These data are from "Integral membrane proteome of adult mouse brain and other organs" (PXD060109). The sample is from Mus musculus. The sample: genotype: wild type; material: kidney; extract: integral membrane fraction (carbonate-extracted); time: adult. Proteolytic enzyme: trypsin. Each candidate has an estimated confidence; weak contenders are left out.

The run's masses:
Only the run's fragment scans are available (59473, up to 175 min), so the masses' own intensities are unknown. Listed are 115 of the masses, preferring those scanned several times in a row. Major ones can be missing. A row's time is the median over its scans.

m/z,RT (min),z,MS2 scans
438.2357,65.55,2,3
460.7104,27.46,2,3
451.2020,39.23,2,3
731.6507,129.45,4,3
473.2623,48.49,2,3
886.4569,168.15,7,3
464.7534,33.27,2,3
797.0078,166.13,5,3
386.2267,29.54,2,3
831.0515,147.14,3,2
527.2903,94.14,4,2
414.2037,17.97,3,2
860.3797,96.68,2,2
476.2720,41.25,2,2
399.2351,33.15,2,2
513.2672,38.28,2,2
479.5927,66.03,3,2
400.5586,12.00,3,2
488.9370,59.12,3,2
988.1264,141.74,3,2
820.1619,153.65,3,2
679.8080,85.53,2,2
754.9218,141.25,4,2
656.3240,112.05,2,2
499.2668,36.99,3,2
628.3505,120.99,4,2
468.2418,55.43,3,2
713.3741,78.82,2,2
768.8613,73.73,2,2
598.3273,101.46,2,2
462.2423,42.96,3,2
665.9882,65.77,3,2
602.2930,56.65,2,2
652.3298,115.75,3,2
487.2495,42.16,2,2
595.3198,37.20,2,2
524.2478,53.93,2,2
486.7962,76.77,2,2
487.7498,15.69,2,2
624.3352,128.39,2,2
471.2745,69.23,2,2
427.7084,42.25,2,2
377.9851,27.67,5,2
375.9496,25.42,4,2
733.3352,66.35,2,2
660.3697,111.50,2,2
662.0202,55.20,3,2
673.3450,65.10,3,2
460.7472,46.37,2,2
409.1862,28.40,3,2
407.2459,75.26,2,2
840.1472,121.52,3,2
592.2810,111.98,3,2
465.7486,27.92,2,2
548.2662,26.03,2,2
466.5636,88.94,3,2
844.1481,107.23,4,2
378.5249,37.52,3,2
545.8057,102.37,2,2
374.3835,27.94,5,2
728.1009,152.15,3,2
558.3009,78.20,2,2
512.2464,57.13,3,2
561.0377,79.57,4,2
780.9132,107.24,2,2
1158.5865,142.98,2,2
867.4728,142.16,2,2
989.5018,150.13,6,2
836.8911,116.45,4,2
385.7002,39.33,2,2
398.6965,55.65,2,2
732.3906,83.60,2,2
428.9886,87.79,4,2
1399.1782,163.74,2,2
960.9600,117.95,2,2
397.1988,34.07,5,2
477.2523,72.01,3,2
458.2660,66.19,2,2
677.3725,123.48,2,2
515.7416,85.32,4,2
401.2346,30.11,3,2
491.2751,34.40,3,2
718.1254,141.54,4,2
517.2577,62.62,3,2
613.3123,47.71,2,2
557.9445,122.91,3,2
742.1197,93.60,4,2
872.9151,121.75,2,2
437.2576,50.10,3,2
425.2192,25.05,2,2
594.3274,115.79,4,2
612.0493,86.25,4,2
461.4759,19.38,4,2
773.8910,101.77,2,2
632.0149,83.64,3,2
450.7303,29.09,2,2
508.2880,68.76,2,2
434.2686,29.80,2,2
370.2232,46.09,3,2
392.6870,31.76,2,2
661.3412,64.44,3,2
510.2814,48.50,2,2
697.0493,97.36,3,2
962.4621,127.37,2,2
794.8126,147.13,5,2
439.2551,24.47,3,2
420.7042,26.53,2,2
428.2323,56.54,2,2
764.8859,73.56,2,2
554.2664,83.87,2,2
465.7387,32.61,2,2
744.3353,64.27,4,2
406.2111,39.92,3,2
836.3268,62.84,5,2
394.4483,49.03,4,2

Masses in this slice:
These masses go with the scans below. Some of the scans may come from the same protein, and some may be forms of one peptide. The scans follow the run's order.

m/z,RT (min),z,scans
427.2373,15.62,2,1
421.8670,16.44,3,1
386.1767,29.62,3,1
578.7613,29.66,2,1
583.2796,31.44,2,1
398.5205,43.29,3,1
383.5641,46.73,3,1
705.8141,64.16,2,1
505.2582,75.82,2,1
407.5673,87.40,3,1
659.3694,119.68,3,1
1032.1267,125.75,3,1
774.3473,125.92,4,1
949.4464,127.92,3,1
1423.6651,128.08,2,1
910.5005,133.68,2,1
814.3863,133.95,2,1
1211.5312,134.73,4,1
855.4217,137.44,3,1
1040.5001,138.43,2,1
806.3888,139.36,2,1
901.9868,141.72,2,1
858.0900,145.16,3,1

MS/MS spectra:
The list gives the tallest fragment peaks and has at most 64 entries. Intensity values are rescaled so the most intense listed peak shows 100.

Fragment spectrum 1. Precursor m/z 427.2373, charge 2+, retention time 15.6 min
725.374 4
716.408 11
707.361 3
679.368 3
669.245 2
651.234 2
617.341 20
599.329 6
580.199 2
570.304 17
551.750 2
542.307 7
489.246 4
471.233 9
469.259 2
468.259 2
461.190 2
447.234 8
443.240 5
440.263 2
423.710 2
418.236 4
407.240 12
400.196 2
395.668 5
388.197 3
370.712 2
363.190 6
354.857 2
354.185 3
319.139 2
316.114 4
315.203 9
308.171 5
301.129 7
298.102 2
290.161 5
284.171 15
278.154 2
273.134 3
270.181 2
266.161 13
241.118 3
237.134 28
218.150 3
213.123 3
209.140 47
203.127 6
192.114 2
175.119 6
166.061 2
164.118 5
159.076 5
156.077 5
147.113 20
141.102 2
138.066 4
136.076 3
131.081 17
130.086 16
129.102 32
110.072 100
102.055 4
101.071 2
Matched peaks: y1 147.11, y2 284.17, y3 447.23, y5 617.34, y6 716.41, b2 237.13, b3 308.17, b4 407.24, b5 570.30, b6 707.36, b6^2 354.19, y1-H2O 129.10, y1-NH3 130.09, y2-H2O 266.16, b3-H2O 290.16, a2 209.14, a5 542.31, a6 679.37, prec-H2O^2 418.24, internal-VAV 270.18, internal-YH-CO 273.13, internal-YH 301.13, internal-VYH 400.20, internal-AVYH 471.23, Imm-H 110.07, Imm-Y 136.08
Best match: HVAVYHK
Est. probability: 0.99
Not ruled out: none close
Source protein: Carnitine O-palmitoyltransferase 1, muscle isoform (Cpt1b, Q924X2)

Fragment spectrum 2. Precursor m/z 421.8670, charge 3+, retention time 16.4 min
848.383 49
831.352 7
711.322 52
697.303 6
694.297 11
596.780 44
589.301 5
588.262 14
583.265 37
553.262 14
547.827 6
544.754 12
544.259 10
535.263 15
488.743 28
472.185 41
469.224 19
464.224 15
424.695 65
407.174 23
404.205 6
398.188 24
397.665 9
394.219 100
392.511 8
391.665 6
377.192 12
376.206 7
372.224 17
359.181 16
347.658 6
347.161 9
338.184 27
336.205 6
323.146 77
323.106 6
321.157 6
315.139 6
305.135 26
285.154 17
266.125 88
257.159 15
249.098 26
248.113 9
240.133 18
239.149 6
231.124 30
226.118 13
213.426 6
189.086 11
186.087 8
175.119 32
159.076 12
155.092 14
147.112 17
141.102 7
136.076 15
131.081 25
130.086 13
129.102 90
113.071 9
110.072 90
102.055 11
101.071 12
Matched peaks: y1 175.12, y2 338.18, y3 469.22, y4 583.27, y5 711.32, y6 848.38, y6^2 424.70, y7^2 488.74, y9^2 596.78, b2 159.08, b7^2 398.19, y2-NH3 321.16, y5-NH3 694.30, y5-NH3^2 347.66, y6-NH3 831.35, y8-H2O^2 544.26, y8-NH3^2 544.75, y9-NH3^2 588.26, b5-H2O 535.26, a2 131.08, internal-HQ 266.13, internal-KHQ 394.22, Imm-Q 101.07, Imm-E 102.06, Imm-H 110.07, Imm-Y 136.08
Best match: ASEKHQNMYR
Est. probability: 0.99
Not ruled out: none close
Source protein: Carnitine O-palmitoyltransferase 1, muscle isoform (Cpt1b, Q924X2)

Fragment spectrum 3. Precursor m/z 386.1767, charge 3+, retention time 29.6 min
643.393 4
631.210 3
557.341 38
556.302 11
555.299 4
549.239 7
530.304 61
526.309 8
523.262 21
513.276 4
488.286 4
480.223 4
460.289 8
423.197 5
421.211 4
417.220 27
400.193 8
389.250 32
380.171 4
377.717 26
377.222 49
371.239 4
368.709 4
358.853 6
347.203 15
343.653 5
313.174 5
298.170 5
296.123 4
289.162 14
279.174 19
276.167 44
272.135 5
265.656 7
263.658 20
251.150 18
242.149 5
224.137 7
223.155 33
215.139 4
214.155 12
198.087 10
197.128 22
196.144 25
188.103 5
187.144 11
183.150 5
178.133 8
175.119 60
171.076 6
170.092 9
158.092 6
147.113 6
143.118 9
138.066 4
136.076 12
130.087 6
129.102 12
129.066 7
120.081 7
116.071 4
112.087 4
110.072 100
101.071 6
Matched peaks: y1 175.12, y2 276.17, y3 389.25, y4 526.31, y4^2 263.66, b2 251.15, b4 423.20, b5 480.22, b6 631.21, y1-NH3 158.09, y3-H2O 371.24, a2 223.16, prec-H2O^3 380.17, Imm-H 110.07, Imm-R-NH3 112.09
Best match: HIGDGC(+47.98)HLTR
Est. probability: 0.90
Not ruled out: none close
Source protein: Thiol S-methyltransferase TMT1B (Tmt1b, Q9DD20)

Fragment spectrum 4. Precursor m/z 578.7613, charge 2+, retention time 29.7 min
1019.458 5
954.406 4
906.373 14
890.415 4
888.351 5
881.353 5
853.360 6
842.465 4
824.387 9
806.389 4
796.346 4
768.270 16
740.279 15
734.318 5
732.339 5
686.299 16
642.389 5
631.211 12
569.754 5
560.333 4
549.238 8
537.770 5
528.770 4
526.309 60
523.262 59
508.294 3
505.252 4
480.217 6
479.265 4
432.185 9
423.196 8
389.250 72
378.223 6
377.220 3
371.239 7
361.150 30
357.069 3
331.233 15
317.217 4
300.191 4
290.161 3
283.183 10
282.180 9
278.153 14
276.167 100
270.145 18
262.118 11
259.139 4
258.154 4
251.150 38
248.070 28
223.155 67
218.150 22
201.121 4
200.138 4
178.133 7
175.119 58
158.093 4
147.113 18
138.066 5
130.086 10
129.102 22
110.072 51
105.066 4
Same neutral mass as scan 3, at another charge and at about the same time. Shared peaks include that scan's b2, b4, b5, b6, y1, y2, y3 and y4.
Matched peaks: y1 175.12, y2 276.17, y3 389.25, y4 526.31, y6 734.32, y8 906.37, y9 1019.46, b2 251.15, b4 423.20, b5 480.22, b6 631.21, b7 768.27, b8 881.35, y1-NH3 158.09, y2-H2O 258.15, y2-NH3 259.14, y3-H2O 371.24, y4-H2O 508.29, y8-H2O 888.35, b3-H2O 290.16, a2 223.16, a7 740.28, a8 853.36, prec-H2O^2 569.75, Imm-H 110.07
Best match: HIGDGC(+47.98)HLTR
Est. probability: 0.90
Not ruled out: none close
Source protein: Thiol S-methyltransferase TMT1B (Tmt1b, Q9DD20)

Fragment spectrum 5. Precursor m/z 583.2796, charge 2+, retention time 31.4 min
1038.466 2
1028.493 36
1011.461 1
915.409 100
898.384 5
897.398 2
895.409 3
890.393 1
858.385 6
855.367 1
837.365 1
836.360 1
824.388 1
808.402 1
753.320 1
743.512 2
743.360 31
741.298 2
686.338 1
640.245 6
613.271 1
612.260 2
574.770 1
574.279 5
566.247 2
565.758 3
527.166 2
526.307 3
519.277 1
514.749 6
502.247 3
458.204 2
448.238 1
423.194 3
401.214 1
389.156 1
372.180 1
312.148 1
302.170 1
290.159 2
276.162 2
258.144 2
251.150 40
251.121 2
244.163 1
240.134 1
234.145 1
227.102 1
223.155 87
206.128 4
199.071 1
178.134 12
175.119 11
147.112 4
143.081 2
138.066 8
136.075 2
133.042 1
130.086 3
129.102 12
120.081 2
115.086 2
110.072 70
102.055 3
Compared with scan 3, this peptide measures about 9.04 Da heavier. The peaks in common include that scan's b2, b4, y1, y2 and y4. Moved by the same mass: scan 3's b6 to 640.25.
Matched peaks: y1 175.12, y2 276.16, y4 526.31, y5 686.34, y6 743.36, y6^2 372.18, y7 858.39, y8 915.41, y8^2 458.20, y9 1028.49, y9^2 514.75, b2 251.15, b4 423.19, b6 640.25, b7^2 389.16, b8 890.39, y8-H2O 897.40, y8-NH3 898.38, y9-NH3 1011.46, b3-H2O 290.16, a2 223.16, prec-H2O^2 574.28, prec-NH3^2 574.77, Imm-H 110.07, Imm-C(cam) 133.04
Best match: HIGDGC(+57.02)HLTR
Est. probability: 0.99
Not ruled out: none close
Source protein: Thiol S-methyltransferase TMT1B (Tmt1b, Q9DD20)

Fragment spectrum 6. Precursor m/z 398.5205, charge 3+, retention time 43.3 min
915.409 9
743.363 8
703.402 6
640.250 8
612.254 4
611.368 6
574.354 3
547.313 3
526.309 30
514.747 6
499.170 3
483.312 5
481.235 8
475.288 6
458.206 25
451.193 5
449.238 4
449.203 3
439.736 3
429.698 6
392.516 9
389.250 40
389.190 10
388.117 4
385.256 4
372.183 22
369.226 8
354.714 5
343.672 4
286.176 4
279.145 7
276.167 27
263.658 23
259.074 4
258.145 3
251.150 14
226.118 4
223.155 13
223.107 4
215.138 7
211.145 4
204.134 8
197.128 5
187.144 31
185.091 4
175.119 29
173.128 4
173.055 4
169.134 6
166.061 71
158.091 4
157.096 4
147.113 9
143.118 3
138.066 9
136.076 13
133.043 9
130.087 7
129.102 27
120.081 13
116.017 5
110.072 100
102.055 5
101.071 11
Against scan 5, this peptide measures about 28.00 Da heavier. The peaks in common include scan 5's y1, y2, y4, y6, y6^2, y8, y8^2 and y9^2. Moved by the same mass: scan 5's b2 to 279.15, b4 to 451.19.
Matched peaks: y1 175.12, y2 276.17, y3 389.25, y4 526.31, y4^2 263.66, y5^2 343.67, y6 743.36, y6^2 372.18, y7^2 429.70, y8 915.41, y8^2 458.21, y9^2 514.75, b1 166.06, b2 279.15, b4 451.19, y1-NH3 158.09, y8-H2O^2 449.20, a1 138.07, a2 251.15, prec-H2O^3 392.52, internal-GD 173.06, internal-LT-CO 187.14, internal-LT-H2O 197.13, internal-LT 215.14, Imm-H 110.07, Imm-C(cam) 133.04
Best match: (+27.99)-HIGDGC(+57.02)HLTR
Est. probability: 0.90
Not ruled out: none close
Source protein: Thiol S-methyltransferase TMT1B (Tmt1b, Q9DD20)

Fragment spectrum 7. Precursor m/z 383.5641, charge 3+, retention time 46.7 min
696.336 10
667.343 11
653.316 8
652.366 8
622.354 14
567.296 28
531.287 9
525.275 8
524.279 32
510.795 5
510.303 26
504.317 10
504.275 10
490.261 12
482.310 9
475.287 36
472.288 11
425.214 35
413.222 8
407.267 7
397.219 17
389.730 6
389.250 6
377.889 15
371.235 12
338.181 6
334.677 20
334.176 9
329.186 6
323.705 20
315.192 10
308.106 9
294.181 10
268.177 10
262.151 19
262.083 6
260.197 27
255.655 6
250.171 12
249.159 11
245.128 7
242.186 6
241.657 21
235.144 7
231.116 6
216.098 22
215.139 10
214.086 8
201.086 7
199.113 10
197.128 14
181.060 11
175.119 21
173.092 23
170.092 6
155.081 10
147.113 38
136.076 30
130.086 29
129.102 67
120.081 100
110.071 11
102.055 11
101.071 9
Matched peaks: y1 147.11, y2 260.20, y4 475.29, y5 622.35, y8^2 510.80, y1-H2O 129.10, y1-NH3 130.09, y2-H2O 242.19, b2-NH3 268.18, b3-NH3 397.22, b3-NH3^2 199.11, b4-NH3 510.30, b4-NH3^2 255.66, b5-NH3^2 329.19, prec-NH3^3 377.89, Imm-Q 101.07, Imm-E 102.06, Imm-F 120.08
Best match: KRELFSQIK
Est. probability: 0.99
Not ruled out: none close
Source protein: Thiol S-methyltransferase TMT1B (Tmt1b, Q9DD20)

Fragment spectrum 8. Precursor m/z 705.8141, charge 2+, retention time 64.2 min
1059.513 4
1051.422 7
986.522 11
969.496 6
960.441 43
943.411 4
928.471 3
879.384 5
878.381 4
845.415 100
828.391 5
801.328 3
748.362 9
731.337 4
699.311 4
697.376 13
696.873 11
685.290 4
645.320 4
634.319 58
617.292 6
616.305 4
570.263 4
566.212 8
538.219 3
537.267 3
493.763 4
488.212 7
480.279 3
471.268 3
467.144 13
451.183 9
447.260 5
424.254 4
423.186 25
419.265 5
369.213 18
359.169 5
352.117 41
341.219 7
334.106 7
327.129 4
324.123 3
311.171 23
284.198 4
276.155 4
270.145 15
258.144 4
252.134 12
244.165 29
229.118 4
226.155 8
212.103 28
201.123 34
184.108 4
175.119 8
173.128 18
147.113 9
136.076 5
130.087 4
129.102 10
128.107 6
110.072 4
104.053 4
Matched peaks: y1 147.11, y2 276.16, y4 537.27, y5 634.32, y6 748.36, y7 845.42, y8 960.44, y9 1059.51, b2 201.12, b3 352.12, b4 451.18, b5 566.21, y1-H2O 129.10, y1-NH3 130.09, y2-H2O 258.14, y5-H2O 616.31, y5-NH3 617.29, y6-NH3 731.34, y7-NH3 828.39, y8-NH3 943.41, b3-H2O 334.11, a2 173.13, a3 324.12, a5 538.22, internal-PN-CO 184.11, internal-PN 212.10, internal-DPN 327.13, internal-PNF 359.17, internal-TC(+47.98)VD 467.14, internal-PNFE 488.21, internal-PNPNF 570.26, internal-PNPNFE 699.31
Best match: VTC(+47.98)VDPNPNFEK
Est. probability: 0.90
Not ruled out: none close
Source protein: Thiol S-methyltransferase TMT1B (Tmt1b, Q9DD20)

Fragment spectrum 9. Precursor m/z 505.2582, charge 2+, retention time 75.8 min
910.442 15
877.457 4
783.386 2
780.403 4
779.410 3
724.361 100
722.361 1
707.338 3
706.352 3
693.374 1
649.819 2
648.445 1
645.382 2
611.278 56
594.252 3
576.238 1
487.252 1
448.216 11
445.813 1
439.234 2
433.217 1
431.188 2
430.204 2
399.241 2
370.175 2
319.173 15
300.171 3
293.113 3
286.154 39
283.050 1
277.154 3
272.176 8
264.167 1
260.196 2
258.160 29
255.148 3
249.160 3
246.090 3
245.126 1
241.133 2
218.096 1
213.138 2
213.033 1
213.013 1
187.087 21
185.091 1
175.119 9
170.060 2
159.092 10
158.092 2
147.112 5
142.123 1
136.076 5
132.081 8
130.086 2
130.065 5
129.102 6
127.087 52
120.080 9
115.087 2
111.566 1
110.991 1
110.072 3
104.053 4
Matched peaks: y1 175.12, y3 319.17, y4 448.22, y5 611.28, y6 724.36, y7 910.44, b2 286.15, b3 399.24, y1-NH3 158.09, y2-NH3 245.13, y4-H2O 430.20, y4-NH3 431.19, y5-NH3 594.25, y6-H2O 706.35, y6-NH3 707.34, a2 258.16, internal-LY-CO 249.16, internal-WL-CO 272.18, internal-LY 277.15, internal-YE 293.11, internal-WL 300.17, Imm-Y 136.08, Imm-W 159.09
Best match: VWLYEGSR
Est. probability: 0.99
Not ruled out: none close
Source protein: Carnitine O-palmitoyltransferase 1, muscle isoform (Cpt1b, Q924X2)

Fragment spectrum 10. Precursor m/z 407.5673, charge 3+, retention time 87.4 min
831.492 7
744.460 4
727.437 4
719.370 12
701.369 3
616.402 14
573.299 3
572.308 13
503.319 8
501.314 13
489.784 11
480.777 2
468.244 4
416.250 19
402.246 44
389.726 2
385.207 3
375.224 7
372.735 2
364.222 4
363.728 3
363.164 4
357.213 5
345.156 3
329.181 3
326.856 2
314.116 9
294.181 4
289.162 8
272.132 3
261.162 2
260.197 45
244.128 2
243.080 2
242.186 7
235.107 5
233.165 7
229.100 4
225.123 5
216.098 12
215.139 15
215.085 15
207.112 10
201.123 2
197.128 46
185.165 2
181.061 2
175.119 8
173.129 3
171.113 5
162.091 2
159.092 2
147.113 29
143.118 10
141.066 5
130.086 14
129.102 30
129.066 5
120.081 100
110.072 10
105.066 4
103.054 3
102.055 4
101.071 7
Matched peaks: y1 147.11, y2 260.20, y3 375.22, y4 503.32, y5 616.40, y6 744.46, y6^2 372.74, y7 831.49, y7^2 416.25, y8^2 489.78, y8^3 326.86, y1-H2O 129.10, y1-NH3 130.09, y2-H2O 242.19, y3-H2O 357.21, y6-NH3 727.44, y6-H2O^2 363.73, y6-NH3^2 364.22, y8-H2O^2 480.78, b2-H2O 225.12, a1 102.06, a2 215.14, internal-FS-CO 207.11, internal-SQ 216.10, internal-LF-CO 233.17, internal-FS 235.11, internal-KD 244.13, internal-LF 261.16, internal-SQI 329.18, internal-FSQ-H2O 345.16, internal-FSQ 363.16, Imm-Q 101.07, Imm-F 120.08
Best match: ELFSQIKDLK
Est. probability: 0.99
Not ruled out: none close
Source protein: Thiol S-methyltransferase TMT1B (Tmt1b, Q9DD20)

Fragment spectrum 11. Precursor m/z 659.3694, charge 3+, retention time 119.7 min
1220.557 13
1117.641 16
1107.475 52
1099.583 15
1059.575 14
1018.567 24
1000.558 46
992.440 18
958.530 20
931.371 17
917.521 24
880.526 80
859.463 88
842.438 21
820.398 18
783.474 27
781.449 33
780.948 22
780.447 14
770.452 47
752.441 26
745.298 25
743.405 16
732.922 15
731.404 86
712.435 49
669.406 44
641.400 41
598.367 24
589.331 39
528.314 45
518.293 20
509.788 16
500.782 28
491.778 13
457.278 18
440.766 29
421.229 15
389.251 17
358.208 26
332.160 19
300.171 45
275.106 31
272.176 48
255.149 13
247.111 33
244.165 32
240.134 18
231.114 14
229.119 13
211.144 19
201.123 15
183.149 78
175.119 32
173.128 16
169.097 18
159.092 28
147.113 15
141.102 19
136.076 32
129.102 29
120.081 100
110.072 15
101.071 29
Matched peaks: y1 175.12, y3 389.25, y4 518.29, y5 589.33, y7 731.40, y8 859.46, y9 958.53, y10 1059.58, b5 598.37, b6 669.41, b7 770.45, b8 917.52, b9 1018.57, b9^2 509.79, b10 1117.64, y8-NH3 842.44, y8-H2O^2 421.23, b7-H2O 752.44, b9-H2O 1000.56, b9-H2O^2 500.78, Imm-Q 101.07, Imm-F 120.08
Best match: RQISIATFTVQAAAETLR
Est. probability: 0.99
Not ruled out: none close
Source protein: Glutamate carboxypeptidase 2 (Folh1, O35409)

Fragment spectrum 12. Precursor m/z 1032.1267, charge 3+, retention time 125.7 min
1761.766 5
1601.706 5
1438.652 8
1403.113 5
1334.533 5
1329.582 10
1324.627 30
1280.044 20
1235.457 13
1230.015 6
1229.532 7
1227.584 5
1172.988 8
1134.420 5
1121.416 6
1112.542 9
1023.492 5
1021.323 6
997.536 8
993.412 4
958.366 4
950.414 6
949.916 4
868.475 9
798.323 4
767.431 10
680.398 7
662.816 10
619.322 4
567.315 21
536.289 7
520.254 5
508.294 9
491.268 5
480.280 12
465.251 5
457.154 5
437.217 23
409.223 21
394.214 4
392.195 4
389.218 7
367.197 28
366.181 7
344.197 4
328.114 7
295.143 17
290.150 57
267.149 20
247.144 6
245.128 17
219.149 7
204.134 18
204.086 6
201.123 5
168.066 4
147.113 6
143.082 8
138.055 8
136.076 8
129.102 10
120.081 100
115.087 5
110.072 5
Matched peaks: y1 147.11, y2 204.13, y3 367.20, y4 480.28, y5 567.32, y6 680.40, y7 767.43, y8 868.48, y10 1112.54, y11 1227.58, y12 1324.63, y12^2 662.82, y13 1438.65, y15 1761.77, y16^2 949.92, y20^2 1172.99, y21^2 1229.53, y22^2 1280.04, y23^2 1329.58, y24^2 1403.11, b2 143.08, b3 290.15, b4 437.22, b5 536.29, y1-H2O 129.10, b6-H2O 619.32, a2 115.09, a4 409.22, a5 508.29, internal-VT 201.12, internal-FV-CO 219.15, internal-FV 247.14, internal-FF-CO 267.15, internal-FF 295.14, internal-PDD 328.11, internal-AFF 366.18, internal-FFV 394.21, internal-PDDE 457.15, internal-AFFV 465.25, Imm-H 110.07, Imm-F 120.08, Imm-Y 136.08, y16^2 iso1 950.41
Best match: AAFFVTLDEDSHC(+57.02)YNPDDETSLSLYGK
Est. probability: 0.99
Not ruled out: none close
Source protein: Carnitine O-palmitoyltransferase 1, muscle isoform (Cpt1b, Q924X2)

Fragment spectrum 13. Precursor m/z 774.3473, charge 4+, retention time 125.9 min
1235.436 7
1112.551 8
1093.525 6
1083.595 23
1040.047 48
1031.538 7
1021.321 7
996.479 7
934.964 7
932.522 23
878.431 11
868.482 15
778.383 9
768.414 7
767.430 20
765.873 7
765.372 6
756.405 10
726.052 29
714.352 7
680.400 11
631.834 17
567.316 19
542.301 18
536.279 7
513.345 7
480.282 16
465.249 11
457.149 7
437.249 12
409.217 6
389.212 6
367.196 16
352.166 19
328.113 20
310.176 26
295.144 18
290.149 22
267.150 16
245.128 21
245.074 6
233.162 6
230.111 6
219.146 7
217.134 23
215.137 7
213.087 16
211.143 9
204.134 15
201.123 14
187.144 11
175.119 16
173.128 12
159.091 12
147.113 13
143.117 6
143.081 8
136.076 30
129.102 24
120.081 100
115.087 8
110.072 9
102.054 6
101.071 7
The same neutral mass as scan 12, in a different charge state and at about the same time. Shared peaks include scan 12's y2, y3, y4, y5, y6, y7, y8 and y10.
Matched peaks: y1 147.11, y2 204.13, y3 367.20, y4 480.28, y5 567.32, y6 680.40, y7 767.43, y8 868.48, y10 1112.55, b2 143.08, b3 290.15, b5 536.28, y1-H2O 129.10, a2 115.09, internal-PDD 328.11, internal-AFFV 465.25, Imm-E 102.05, Imm-H 110.07, Imm-F 120.08, Imm-Y 136.08
Best match: AAFFVTLDEDSHC(+57.02)YNPDDETSLSLYGK
Est. probability: 0.90
Not ruled out: none close
Source protein: Carnitine O-palmitoyltransferase 1, muscle isoform (Cpt1b, Q924X2)

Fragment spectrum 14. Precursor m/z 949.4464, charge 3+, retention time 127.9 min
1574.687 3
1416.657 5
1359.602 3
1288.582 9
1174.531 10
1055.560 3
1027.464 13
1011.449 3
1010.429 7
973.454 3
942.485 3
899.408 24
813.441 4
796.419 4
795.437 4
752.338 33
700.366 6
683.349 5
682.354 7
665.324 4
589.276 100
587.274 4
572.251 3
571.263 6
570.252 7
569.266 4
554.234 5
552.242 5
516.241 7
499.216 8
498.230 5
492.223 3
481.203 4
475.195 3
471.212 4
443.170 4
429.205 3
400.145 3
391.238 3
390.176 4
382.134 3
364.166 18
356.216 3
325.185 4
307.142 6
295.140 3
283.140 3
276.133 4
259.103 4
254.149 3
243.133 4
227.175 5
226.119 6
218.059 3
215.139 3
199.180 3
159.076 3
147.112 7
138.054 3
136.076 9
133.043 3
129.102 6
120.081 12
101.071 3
Matched peaks: y1 147.11, y2 307.14, y3 364.17, y4 492.22, y5 589.28, y5^2 295.14, y6 752.34, y7 899.41, y8 1027.46, y9 1174.53, y10 1288.58, y11 1359.60, y12 1416.66, y14 1574.69, b2 159.08, b6 516.24, b7 587.27, b8 700.37, b9 813.44, b10 942.49, b11 1055.56, y1-H2O 129.10, y4-NH3 475.20, y5-NH3 572.25, y8-NH3 1010.43, b5-NH3 400.15, b6-H2O 498.23, b6-NH3 499.22, b7-H2O 569.27, b7-NH3 570.25, b8-H2O 682.35, b9-H2O 795.44, b9-NH3 796.42, internal-LL-CO 199.18, internal-LE-CO 215.14, internal-GC(+57.02) 218.06, internal-PQ 226.12, internal-LL 227.18, internal-LE 243.13, internal-SGN 259.10, internal-FQ 276.13, internal-PQG 283.14, internal-LLE 356.22, internal-NFQ 390.18, internal-PQGC(+57.02) 443.17, Imm-Q 101.07, Imm-F 120.08, Imm-C(cam) 133.04, Imm-Y 136.08
Best match: GTSGNVALLELGC(+57.02)GTGANFQFYPQGC(+57.02)K
Est. probability: 0.99
Not ruled out: none close
Source protein: Thiol S-methyltransferase TMT1B (Tmt1b, Q9DD20)

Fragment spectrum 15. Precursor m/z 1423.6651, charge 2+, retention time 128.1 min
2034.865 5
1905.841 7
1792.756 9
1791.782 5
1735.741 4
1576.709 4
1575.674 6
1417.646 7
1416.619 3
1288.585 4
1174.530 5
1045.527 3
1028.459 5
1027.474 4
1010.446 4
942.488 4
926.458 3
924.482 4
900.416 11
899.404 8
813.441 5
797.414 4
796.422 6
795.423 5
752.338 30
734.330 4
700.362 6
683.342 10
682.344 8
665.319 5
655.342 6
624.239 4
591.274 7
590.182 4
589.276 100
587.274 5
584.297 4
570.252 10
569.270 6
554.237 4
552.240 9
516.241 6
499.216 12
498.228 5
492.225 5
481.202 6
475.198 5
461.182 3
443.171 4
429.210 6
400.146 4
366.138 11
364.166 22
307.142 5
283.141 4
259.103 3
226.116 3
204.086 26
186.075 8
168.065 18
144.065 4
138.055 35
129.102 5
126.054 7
Same neutral mass as scan 14, in a different charge state and at about the same time. The peaks in common include scan 14's y3, y4, y5, y6, y7, y8, y9 and y10.
Matched peaks: y2 307.14, y3 364.17, y4 492.23, y5 589.28, y6 752.34, y7 899.40, y8 1027.47, y9 1174.53, y10 1288.59, y12 1416.62, y16 1791.78, b6 516.24, b7 587.27, b8 700.36, b9 813.44, b10 942.49, y1-H2O 129.10, y4-NH3 475.20, y8-NH3 1010.45, b5-NH3 400.15, b6-H2O 498.23, b6-NH3 499.22, b7-H2O 569.27, b7-NH3 570.25, b8-H2O 682.34, b8-NH3 683.34, b9-H2O 795.42, b9-NH3 796.42, b10-H2O 924.48, internal-PQ 226.12, internal-SGN 259.10, internal-PQG 283.14, internal-PQGC(+57.02) 443.17
Best match: GTSGNVALLELGC(+57.02)GTGANFQFYPQGC(+57.02)K
Est. probability: 0.99
Not ruled out: none close
Source protein: Thiol S-methyltransferase TMT1B (Tmt1b, Q9DD20)

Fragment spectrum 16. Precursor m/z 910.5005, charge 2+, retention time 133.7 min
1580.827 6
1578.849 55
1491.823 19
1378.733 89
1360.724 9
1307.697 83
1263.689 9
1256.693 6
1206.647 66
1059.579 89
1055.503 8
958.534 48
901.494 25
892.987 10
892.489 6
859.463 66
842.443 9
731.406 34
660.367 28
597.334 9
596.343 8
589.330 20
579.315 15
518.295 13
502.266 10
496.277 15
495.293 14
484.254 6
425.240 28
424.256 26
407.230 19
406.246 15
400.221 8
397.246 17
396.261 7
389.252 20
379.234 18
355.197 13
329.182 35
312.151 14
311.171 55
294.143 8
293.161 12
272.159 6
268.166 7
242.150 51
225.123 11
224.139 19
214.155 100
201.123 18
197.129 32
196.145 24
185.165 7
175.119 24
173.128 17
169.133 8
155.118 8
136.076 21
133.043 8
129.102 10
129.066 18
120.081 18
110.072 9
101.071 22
Relative to scan 11, this peptide measures about 156.10 Da lighter. Shared peaks include that scan's y1, y3, y4, y5, y7, y8, y9 and y10.
Matched peaks: y1 175.12, y3 389.25, y4 518.30, y5 589.33, y6 660.37, y7 731.41, y8 859.46, y9 958.53, y10 1059.58, y11 1206.65, y12 1307.70, y13 1378.73, y14 1491.82, y15 1578.85, b2 242.15, b3 329.18, y8-NH3 842.44, y13-H2O 1360.72, b2-H2O 224.14, b2-NH3 225.12, b3-H2O 311.17, b4-H2O 424.26, b4-NH3 425.24, b5-H2O 495.29, b5-NH3 496.28, b6-H2O 596.34, a1 101.07, a2 214.16, prec-H2O^2 901.49, internal-IS-CO 173.13, internal-IS 201.12, internal-SIA 272.16, internal-TVQA 400.22, Imm-F 120.08
Best match: QISIATFTVQAAAETLR
Est. probability: 0.99
Not ruled out: none close
Source protein: Glutamate carboxypeptidase 2 (Folh1, O35409)

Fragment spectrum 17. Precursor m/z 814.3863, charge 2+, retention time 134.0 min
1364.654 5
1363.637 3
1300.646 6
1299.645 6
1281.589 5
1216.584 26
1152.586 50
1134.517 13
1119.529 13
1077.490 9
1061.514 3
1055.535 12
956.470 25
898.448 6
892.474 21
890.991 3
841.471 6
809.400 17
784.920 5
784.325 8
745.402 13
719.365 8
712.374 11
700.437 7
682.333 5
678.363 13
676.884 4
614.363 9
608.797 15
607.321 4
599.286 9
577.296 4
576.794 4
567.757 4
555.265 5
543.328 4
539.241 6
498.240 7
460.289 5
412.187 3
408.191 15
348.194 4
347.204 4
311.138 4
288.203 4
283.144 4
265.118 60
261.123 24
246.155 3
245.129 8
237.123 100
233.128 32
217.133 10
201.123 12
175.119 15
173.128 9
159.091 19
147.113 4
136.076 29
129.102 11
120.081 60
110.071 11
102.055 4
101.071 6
Matched peaks: y1 175.12, y2 246.16, y3 347.20, y4 460.29, y5 607.32, y6 678.36, y7 809.40, y8 956.47, y9 1119.53, y10 1216.58, y10^2 608.80, y11 1363.64, y11^2 682.33, b2 265.12, b3 412.19, y5-CH4SO 543.33, y6-CH4SO 614.36, y7-CH4SO 745.40, y8-CH4SO 892.47, y9-CH4SO 1055.54, y10-CH4SO 1152.59, y10-CH4SO^2 576.79, a2 237.12, internal-FP-CO 217.13, internal-PY-CO 233.13, internal-FP 245.13, internal-PY 261.12, internal-YF-CO 283.14, internal-YF 311.14, internal-YFP 408.19, Imm-F 120.08, Imm-Y 136.08, y10-CH4SO^2 iso1 577.30
Best match: TYFPYFMAM(+15.99)LTAR
Est. probability: 0.99
Not ruled out: none close
Source protein: Thiol S-methyltransferase TMT1B (Tmt1b, Q9DD20)

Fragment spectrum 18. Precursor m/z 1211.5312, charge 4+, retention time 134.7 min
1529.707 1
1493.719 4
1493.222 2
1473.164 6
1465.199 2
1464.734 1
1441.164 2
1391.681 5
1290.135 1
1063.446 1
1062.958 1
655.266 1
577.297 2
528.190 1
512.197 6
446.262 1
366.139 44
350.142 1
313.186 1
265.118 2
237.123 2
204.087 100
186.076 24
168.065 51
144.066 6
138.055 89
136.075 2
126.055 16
Matched peaks: none
Best match: no confident match

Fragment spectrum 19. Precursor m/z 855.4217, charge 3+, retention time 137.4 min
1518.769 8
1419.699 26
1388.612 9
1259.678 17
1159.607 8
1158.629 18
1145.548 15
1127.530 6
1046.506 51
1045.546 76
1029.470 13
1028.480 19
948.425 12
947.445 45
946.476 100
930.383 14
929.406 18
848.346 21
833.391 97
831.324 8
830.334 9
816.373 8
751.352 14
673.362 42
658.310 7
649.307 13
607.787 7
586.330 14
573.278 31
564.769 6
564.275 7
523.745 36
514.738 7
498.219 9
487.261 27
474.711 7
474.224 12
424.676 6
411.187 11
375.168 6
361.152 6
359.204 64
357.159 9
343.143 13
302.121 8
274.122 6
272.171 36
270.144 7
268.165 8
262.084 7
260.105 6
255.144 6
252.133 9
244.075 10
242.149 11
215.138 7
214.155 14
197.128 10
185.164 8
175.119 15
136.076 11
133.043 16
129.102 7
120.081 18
Matched peaks: y1 175.12, y2 272.17, y3 359.20, y4 487.26, y5 586.33, y6 673.36, y7 833.39, y8 946.48, y9 1045.55, y10 1158.63, y11 1259.68, y12 1419.70, y13 1518.77, b2 242.15, b8 848.35, b11 1145.55, y2-NH3 255.14, y7-NH3 816.37, b4-NH3 411.19, b5-NH3 498.22, b8-H2O 830.33, b8-NH3 831.32, b9-H2O 929.41, b9-NH3 930.38, b10-H2O 1028.48, b11-H2O 1127.53, b13-H2O 1388.61, a2 214.16, internal-TL-H2O 197.13, internal-TL 215.14, internal-C(+57.02)T-H2O 244.08, internal-VC(+57.02) 260.11, internal-C(+57.02)T 262.08, internal-LC(+57.02) 274.12, internal-VC(+57.02)T-H2O 343.14, internal-C(+57.02)TL-H2O 357.16, internal-VC(+57.02)T 361.15, internal-C(+57.02)TL 375.17, Imm-C(cam) 133.04
Best match: QLADSSMDVVVC(+57.02)TLVLC(+57.02)SVQSPR
Est. probability: 0.99
Not ruled out: none close
Source protein: Thiol S-methyltransferase TMT1B (Tmt1b, Q9DD20)

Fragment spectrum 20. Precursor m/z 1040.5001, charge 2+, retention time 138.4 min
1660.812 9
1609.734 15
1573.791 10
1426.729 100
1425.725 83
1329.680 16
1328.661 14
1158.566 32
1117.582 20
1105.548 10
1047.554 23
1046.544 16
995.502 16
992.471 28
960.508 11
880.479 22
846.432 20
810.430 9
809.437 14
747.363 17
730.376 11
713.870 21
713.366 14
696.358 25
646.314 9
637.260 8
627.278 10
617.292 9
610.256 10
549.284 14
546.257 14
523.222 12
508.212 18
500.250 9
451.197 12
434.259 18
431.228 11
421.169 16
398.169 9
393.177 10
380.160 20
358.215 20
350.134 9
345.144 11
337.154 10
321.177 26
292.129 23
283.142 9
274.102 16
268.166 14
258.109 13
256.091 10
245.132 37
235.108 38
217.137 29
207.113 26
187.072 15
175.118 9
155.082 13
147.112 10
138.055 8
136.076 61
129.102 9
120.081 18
Matched peaks: y1 147.11, y3 321.18, y4 434.26, y5 549.28, y6 696.36, y7 809.44, y8 880.48, y9 995.50, y10 1158.57, y12 1328.66, y13 1425.73, y13^2 713.37, b2 235.11, b3 292.13, b4 421.17, y1-H2O 129.10, b6-H2O 637.26, a2 207.11, a4 393.18, internal-PG 155.08, internal-GE 187.07, internal-GES-H2O 256.09, internal-AGE 258.11, internal-PGI 268.17, internal-GES 274.10, internal-YDA 350.13, internal-PGIY 431.23, internal-PGIYD 546.26, internal-PGIYDA 617.29, Imm-F 120.08, Imm-Y 136.08, y13^2 iso1 713.87, y13 iso1 1426.73
Best match: YAGESFPGIYDALFDISSK
Est. probability: 0.99
Not ruled out: none close
Source protein: Glutamate carboxypeptidase 2 (Folh1, O35409)

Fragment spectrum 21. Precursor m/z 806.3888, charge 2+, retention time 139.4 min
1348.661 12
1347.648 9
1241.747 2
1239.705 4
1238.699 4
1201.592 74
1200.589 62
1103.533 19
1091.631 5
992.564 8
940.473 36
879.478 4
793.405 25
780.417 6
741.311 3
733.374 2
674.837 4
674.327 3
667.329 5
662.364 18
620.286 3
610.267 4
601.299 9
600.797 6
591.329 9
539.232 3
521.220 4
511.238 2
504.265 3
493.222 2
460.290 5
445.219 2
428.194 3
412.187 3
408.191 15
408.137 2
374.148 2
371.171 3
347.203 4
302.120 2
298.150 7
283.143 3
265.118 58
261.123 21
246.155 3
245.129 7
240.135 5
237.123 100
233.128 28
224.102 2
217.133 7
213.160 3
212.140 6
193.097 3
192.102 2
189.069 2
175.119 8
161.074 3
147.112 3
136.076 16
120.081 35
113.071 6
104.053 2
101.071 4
Relative to scan 17, the neutral mass is about 16.00 Da lighter. The peaks in common include that scan's b2, b3, y1, y2, y3 and y4. Shifted by that mass: scan 17's y5 to 591.33, y6 to 662.36, y7 to 793.41, y8 to 940.47, y9 to 1103.53.
Matched peaks: y1 175.12, y2 246.16, y3 347.20, y4 460.29, y5 591.33, y6 662.36, y7 793.41, y8 940.47, y9 1103.53, y10 1200.59, y10^2 600.80, y11 1347.65, y11^2 674.33, b2 265.12, b3 412.19, a2 237.12, internal-FP-CO 217.13, internal-PY-CO 233.13, internal-FP 245.13, internal-PY 261.12, internal-YFP 408.19, internal-PYFM 539.23, internal-PYFMA 610.27, internal-PYFMAM 741.31, Imm-M 104.05, Imm-F 120.08, Imm-Y 136.08, y10 iso1 1201.59, y11 iso1 1348.66
Best match: TYFPYFMAMLTAR
Est. probability: 0.99
Not ruled out: none close
Source protein: Thiol S-methyltransferase TMT1B (Tmt1b, Q9DD20)
Likely co-fragmented peptide: GMGGAFVLVLYDEIK (2+), giving y1 147.11, b2 189.07, b5 374.15, y4 504.27, b6 521.22, b7 620.29, y5 667.33, b8 733.37, y6 780.42, y7 879.48, y8 992.56, y9 1091.63, y10 1238.70

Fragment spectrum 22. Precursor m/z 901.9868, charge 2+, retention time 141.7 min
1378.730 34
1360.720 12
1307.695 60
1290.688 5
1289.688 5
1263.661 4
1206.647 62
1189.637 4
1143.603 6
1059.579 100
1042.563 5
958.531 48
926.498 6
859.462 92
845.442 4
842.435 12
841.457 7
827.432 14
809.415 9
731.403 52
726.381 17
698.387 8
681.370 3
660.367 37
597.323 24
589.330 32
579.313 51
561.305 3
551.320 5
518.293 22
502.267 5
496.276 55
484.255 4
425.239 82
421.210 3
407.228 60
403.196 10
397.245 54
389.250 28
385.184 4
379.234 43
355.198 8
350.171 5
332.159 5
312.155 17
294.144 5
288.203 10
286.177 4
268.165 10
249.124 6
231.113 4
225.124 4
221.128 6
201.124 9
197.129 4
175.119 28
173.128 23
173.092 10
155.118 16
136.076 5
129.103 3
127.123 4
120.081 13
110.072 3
Compared with scan 16, this peptide measures about 17.03 Da lighter. The peaks in common include that scan's y6, y7, y8, y9, y10, y11, y12 and y13. Moved by the same mass: scan 16's b2 to 225.12, b3 to 312.16.
Matched peaks: y1 175.12, y2 288.20, y3 389.25, y4 518.29, y5 589.33, y6 660.37, y7 731.40, y8 859.46, y9 958.53, y10 1059.58, y11 1206.65, y12 1307.70, y13 1378.73, b2 225.12, b3 312.16, b4 425.24, b5 496.28, b6 597.32, b8 845.44, b11 1143.60, y8-H2O 841.46, y8-NH3 842.44, y12-H2O 1289.69, y13-H2O 1360.72, b3-H2O 294.14, b4-H2O 407.23, b6-H2O 579.31, b7-H2O 726.38, b8-H2O 827.43, b9-H2O 926.50, a2 197.13, a4 397.25, internal-AT 173.09, internal-IS-CO 173.13, internal-IS 201.12, internal-TF-CO 221.13, internal-TF-H2O 231.11, internal-TF 249.12, internal-IAT-H2O 268.17, internal-IAT 286.18, internal-TFT-H2O 332.16, internal-TFT 350.17, internal-ATFT 421.21, Imm-F 120.08, y12-H2O iso1 1290.69
Best match: (-17.03)-QISIATFTVQAAAETLR
Est. probability: 0.99
Not ruled out: none close
Source protein: Glutamate carboxypeptidase 2 (Folh1, O35409)

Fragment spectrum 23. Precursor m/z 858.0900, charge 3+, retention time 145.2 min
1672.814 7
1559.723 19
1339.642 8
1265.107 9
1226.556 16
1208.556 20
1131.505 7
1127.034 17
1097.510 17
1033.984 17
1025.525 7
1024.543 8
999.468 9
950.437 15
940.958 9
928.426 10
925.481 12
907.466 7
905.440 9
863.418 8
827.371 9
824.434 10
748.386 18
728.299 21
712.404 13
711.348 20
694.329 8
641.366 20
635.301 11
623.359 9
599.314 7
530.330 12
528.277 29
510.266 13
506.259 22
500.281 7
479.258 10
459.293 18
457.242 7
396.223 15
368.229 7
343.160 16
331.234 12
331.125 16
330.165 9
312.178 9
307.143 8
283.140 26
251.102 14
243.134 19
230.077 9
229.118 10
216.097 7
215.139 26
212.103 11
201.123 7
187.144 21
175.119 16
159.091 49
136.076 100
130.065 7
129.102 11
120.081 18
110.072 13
Matched peaks: y2 307.14, y6 728.30, y7 827.37, y8 928.43, y9 999.47, y16^2 907.47, y21^2 1127.03, a2 129.10, internal-GSPT 343.16, Imm-Y 136.08, Imm-W 159.09
Best match: GVYPGSPTSWLVVVMATVGSNYC(+57.02)K
Est. probability: 0.90
Not ruled out: none close
Source protein: Carnitine O-palmitoyltransferase 1, muscle isoform (Cpt1b, Q924X2)
Likely co-fragmented peptide: IEWPNAITIDYTNDLLYWADAHLGYIEFSDLEGHHR (5+), giving y1 175.12, b2 243.13, y2 312.18, y4 506.26, y5 635.30, b6 711.35, y6 748.39, b7 824.43, b8 925.48, y8 950.44, y9 1097.51, y10 1226.56, y11 1339.64, y13 1559.72, y14 1672.81

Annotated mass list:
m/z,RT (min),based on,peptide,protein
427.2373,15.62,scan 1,HVAVYHK,Cpt1b
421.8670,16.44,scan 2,ASEKHQNMYR,Cpt1b
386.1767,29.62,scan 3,HIGDGC(+47.98)HLTR,Tmt1b
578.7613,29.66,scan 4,HIGDGC(+47.98)HLTR,Tmt1b
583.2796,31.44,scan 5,HIGDGC(+57.02)HLTR,Tmt1b
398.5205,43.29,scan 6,(+27.99)-HIGDGC(+57.02)HLTR,Tmt1b
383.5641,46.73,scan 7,KRELFSQIK,Tmt1b
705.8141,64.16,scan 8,VTC(+47.98)VDPNPNFEK,Tmt1b
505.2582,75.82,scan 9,VWLYEGSR,Cpt1b
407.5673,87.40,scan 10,ELFSQIKDLK,Tmt1b
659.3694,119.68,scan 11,RQISIATFTVQAAAETLR,Folh1
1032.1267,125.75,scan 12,AAFFVTLDEDSHC(+57.02)YNPDDETSLSLYGK,Cpt1b
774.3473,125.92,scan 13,AAFFVTLDEDSHC(+57.02)YNPDDETSLSLYGK,Cpt1b
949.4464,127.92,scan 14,GTSGNVALLELGC(+57.02)GTGANFQFYPQGC(+57.02)K,Tmt1b
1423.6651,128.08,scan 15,GTSGNVALLELGC(+57.02)GTGANFQFYPQGC(+57.02)K,Tmt1b
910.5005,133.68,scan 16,QISIATFTVQAAAETLR,Folh1
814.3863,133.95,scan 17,TYFPYFMAM(+15.99)LTAR,Tmt1b
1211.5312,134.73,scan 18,unlabelled,-
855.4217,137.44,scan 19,QLADSSMDVVVC(+57.02)TLVLC(+57.02)SVQSPR,Tmt1b
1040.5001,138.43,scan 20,YAGESFPGIYDALFDISSK,Folh1
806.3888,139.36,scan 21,TYFPYFMAMLTAR,Tmt1b
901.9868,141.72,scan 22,(-17.03)-QISIATFTVQAAAETLR,Folh1
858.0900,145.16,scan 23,GVYPGSPTSWLVVVMATVGSNYC(+57.02)K,Cpt1b

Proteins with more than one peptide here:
- Scans 1, 2, 9, 12, 13 and 23: 5 peptides of Carnitine O-palmitoyltransferase 1, muscle isoform (Cpt1b, Q924X2). These scans cover residues 53-76, 334-340, 346-353, 415-441 and 636-645 of its 772 residues.
- Scans 3, 4, 5, 6, 7, 8, 10, 14, 15, 17, 19 and 21: 7 peptides of Thiol S-methyltransferase TMT1B (Tmt1b, Q9DD20). These scans cover residues 34-46, 55-105, 132-154 and 197-206 of its 244 residues.
- Scans 11, 16, 20 and 22: 3 peptides of Glutamate carboxypeptidase 2 (Folh1, O35409). These scans cover residues 702-720 and 732-749 of its 752 residues.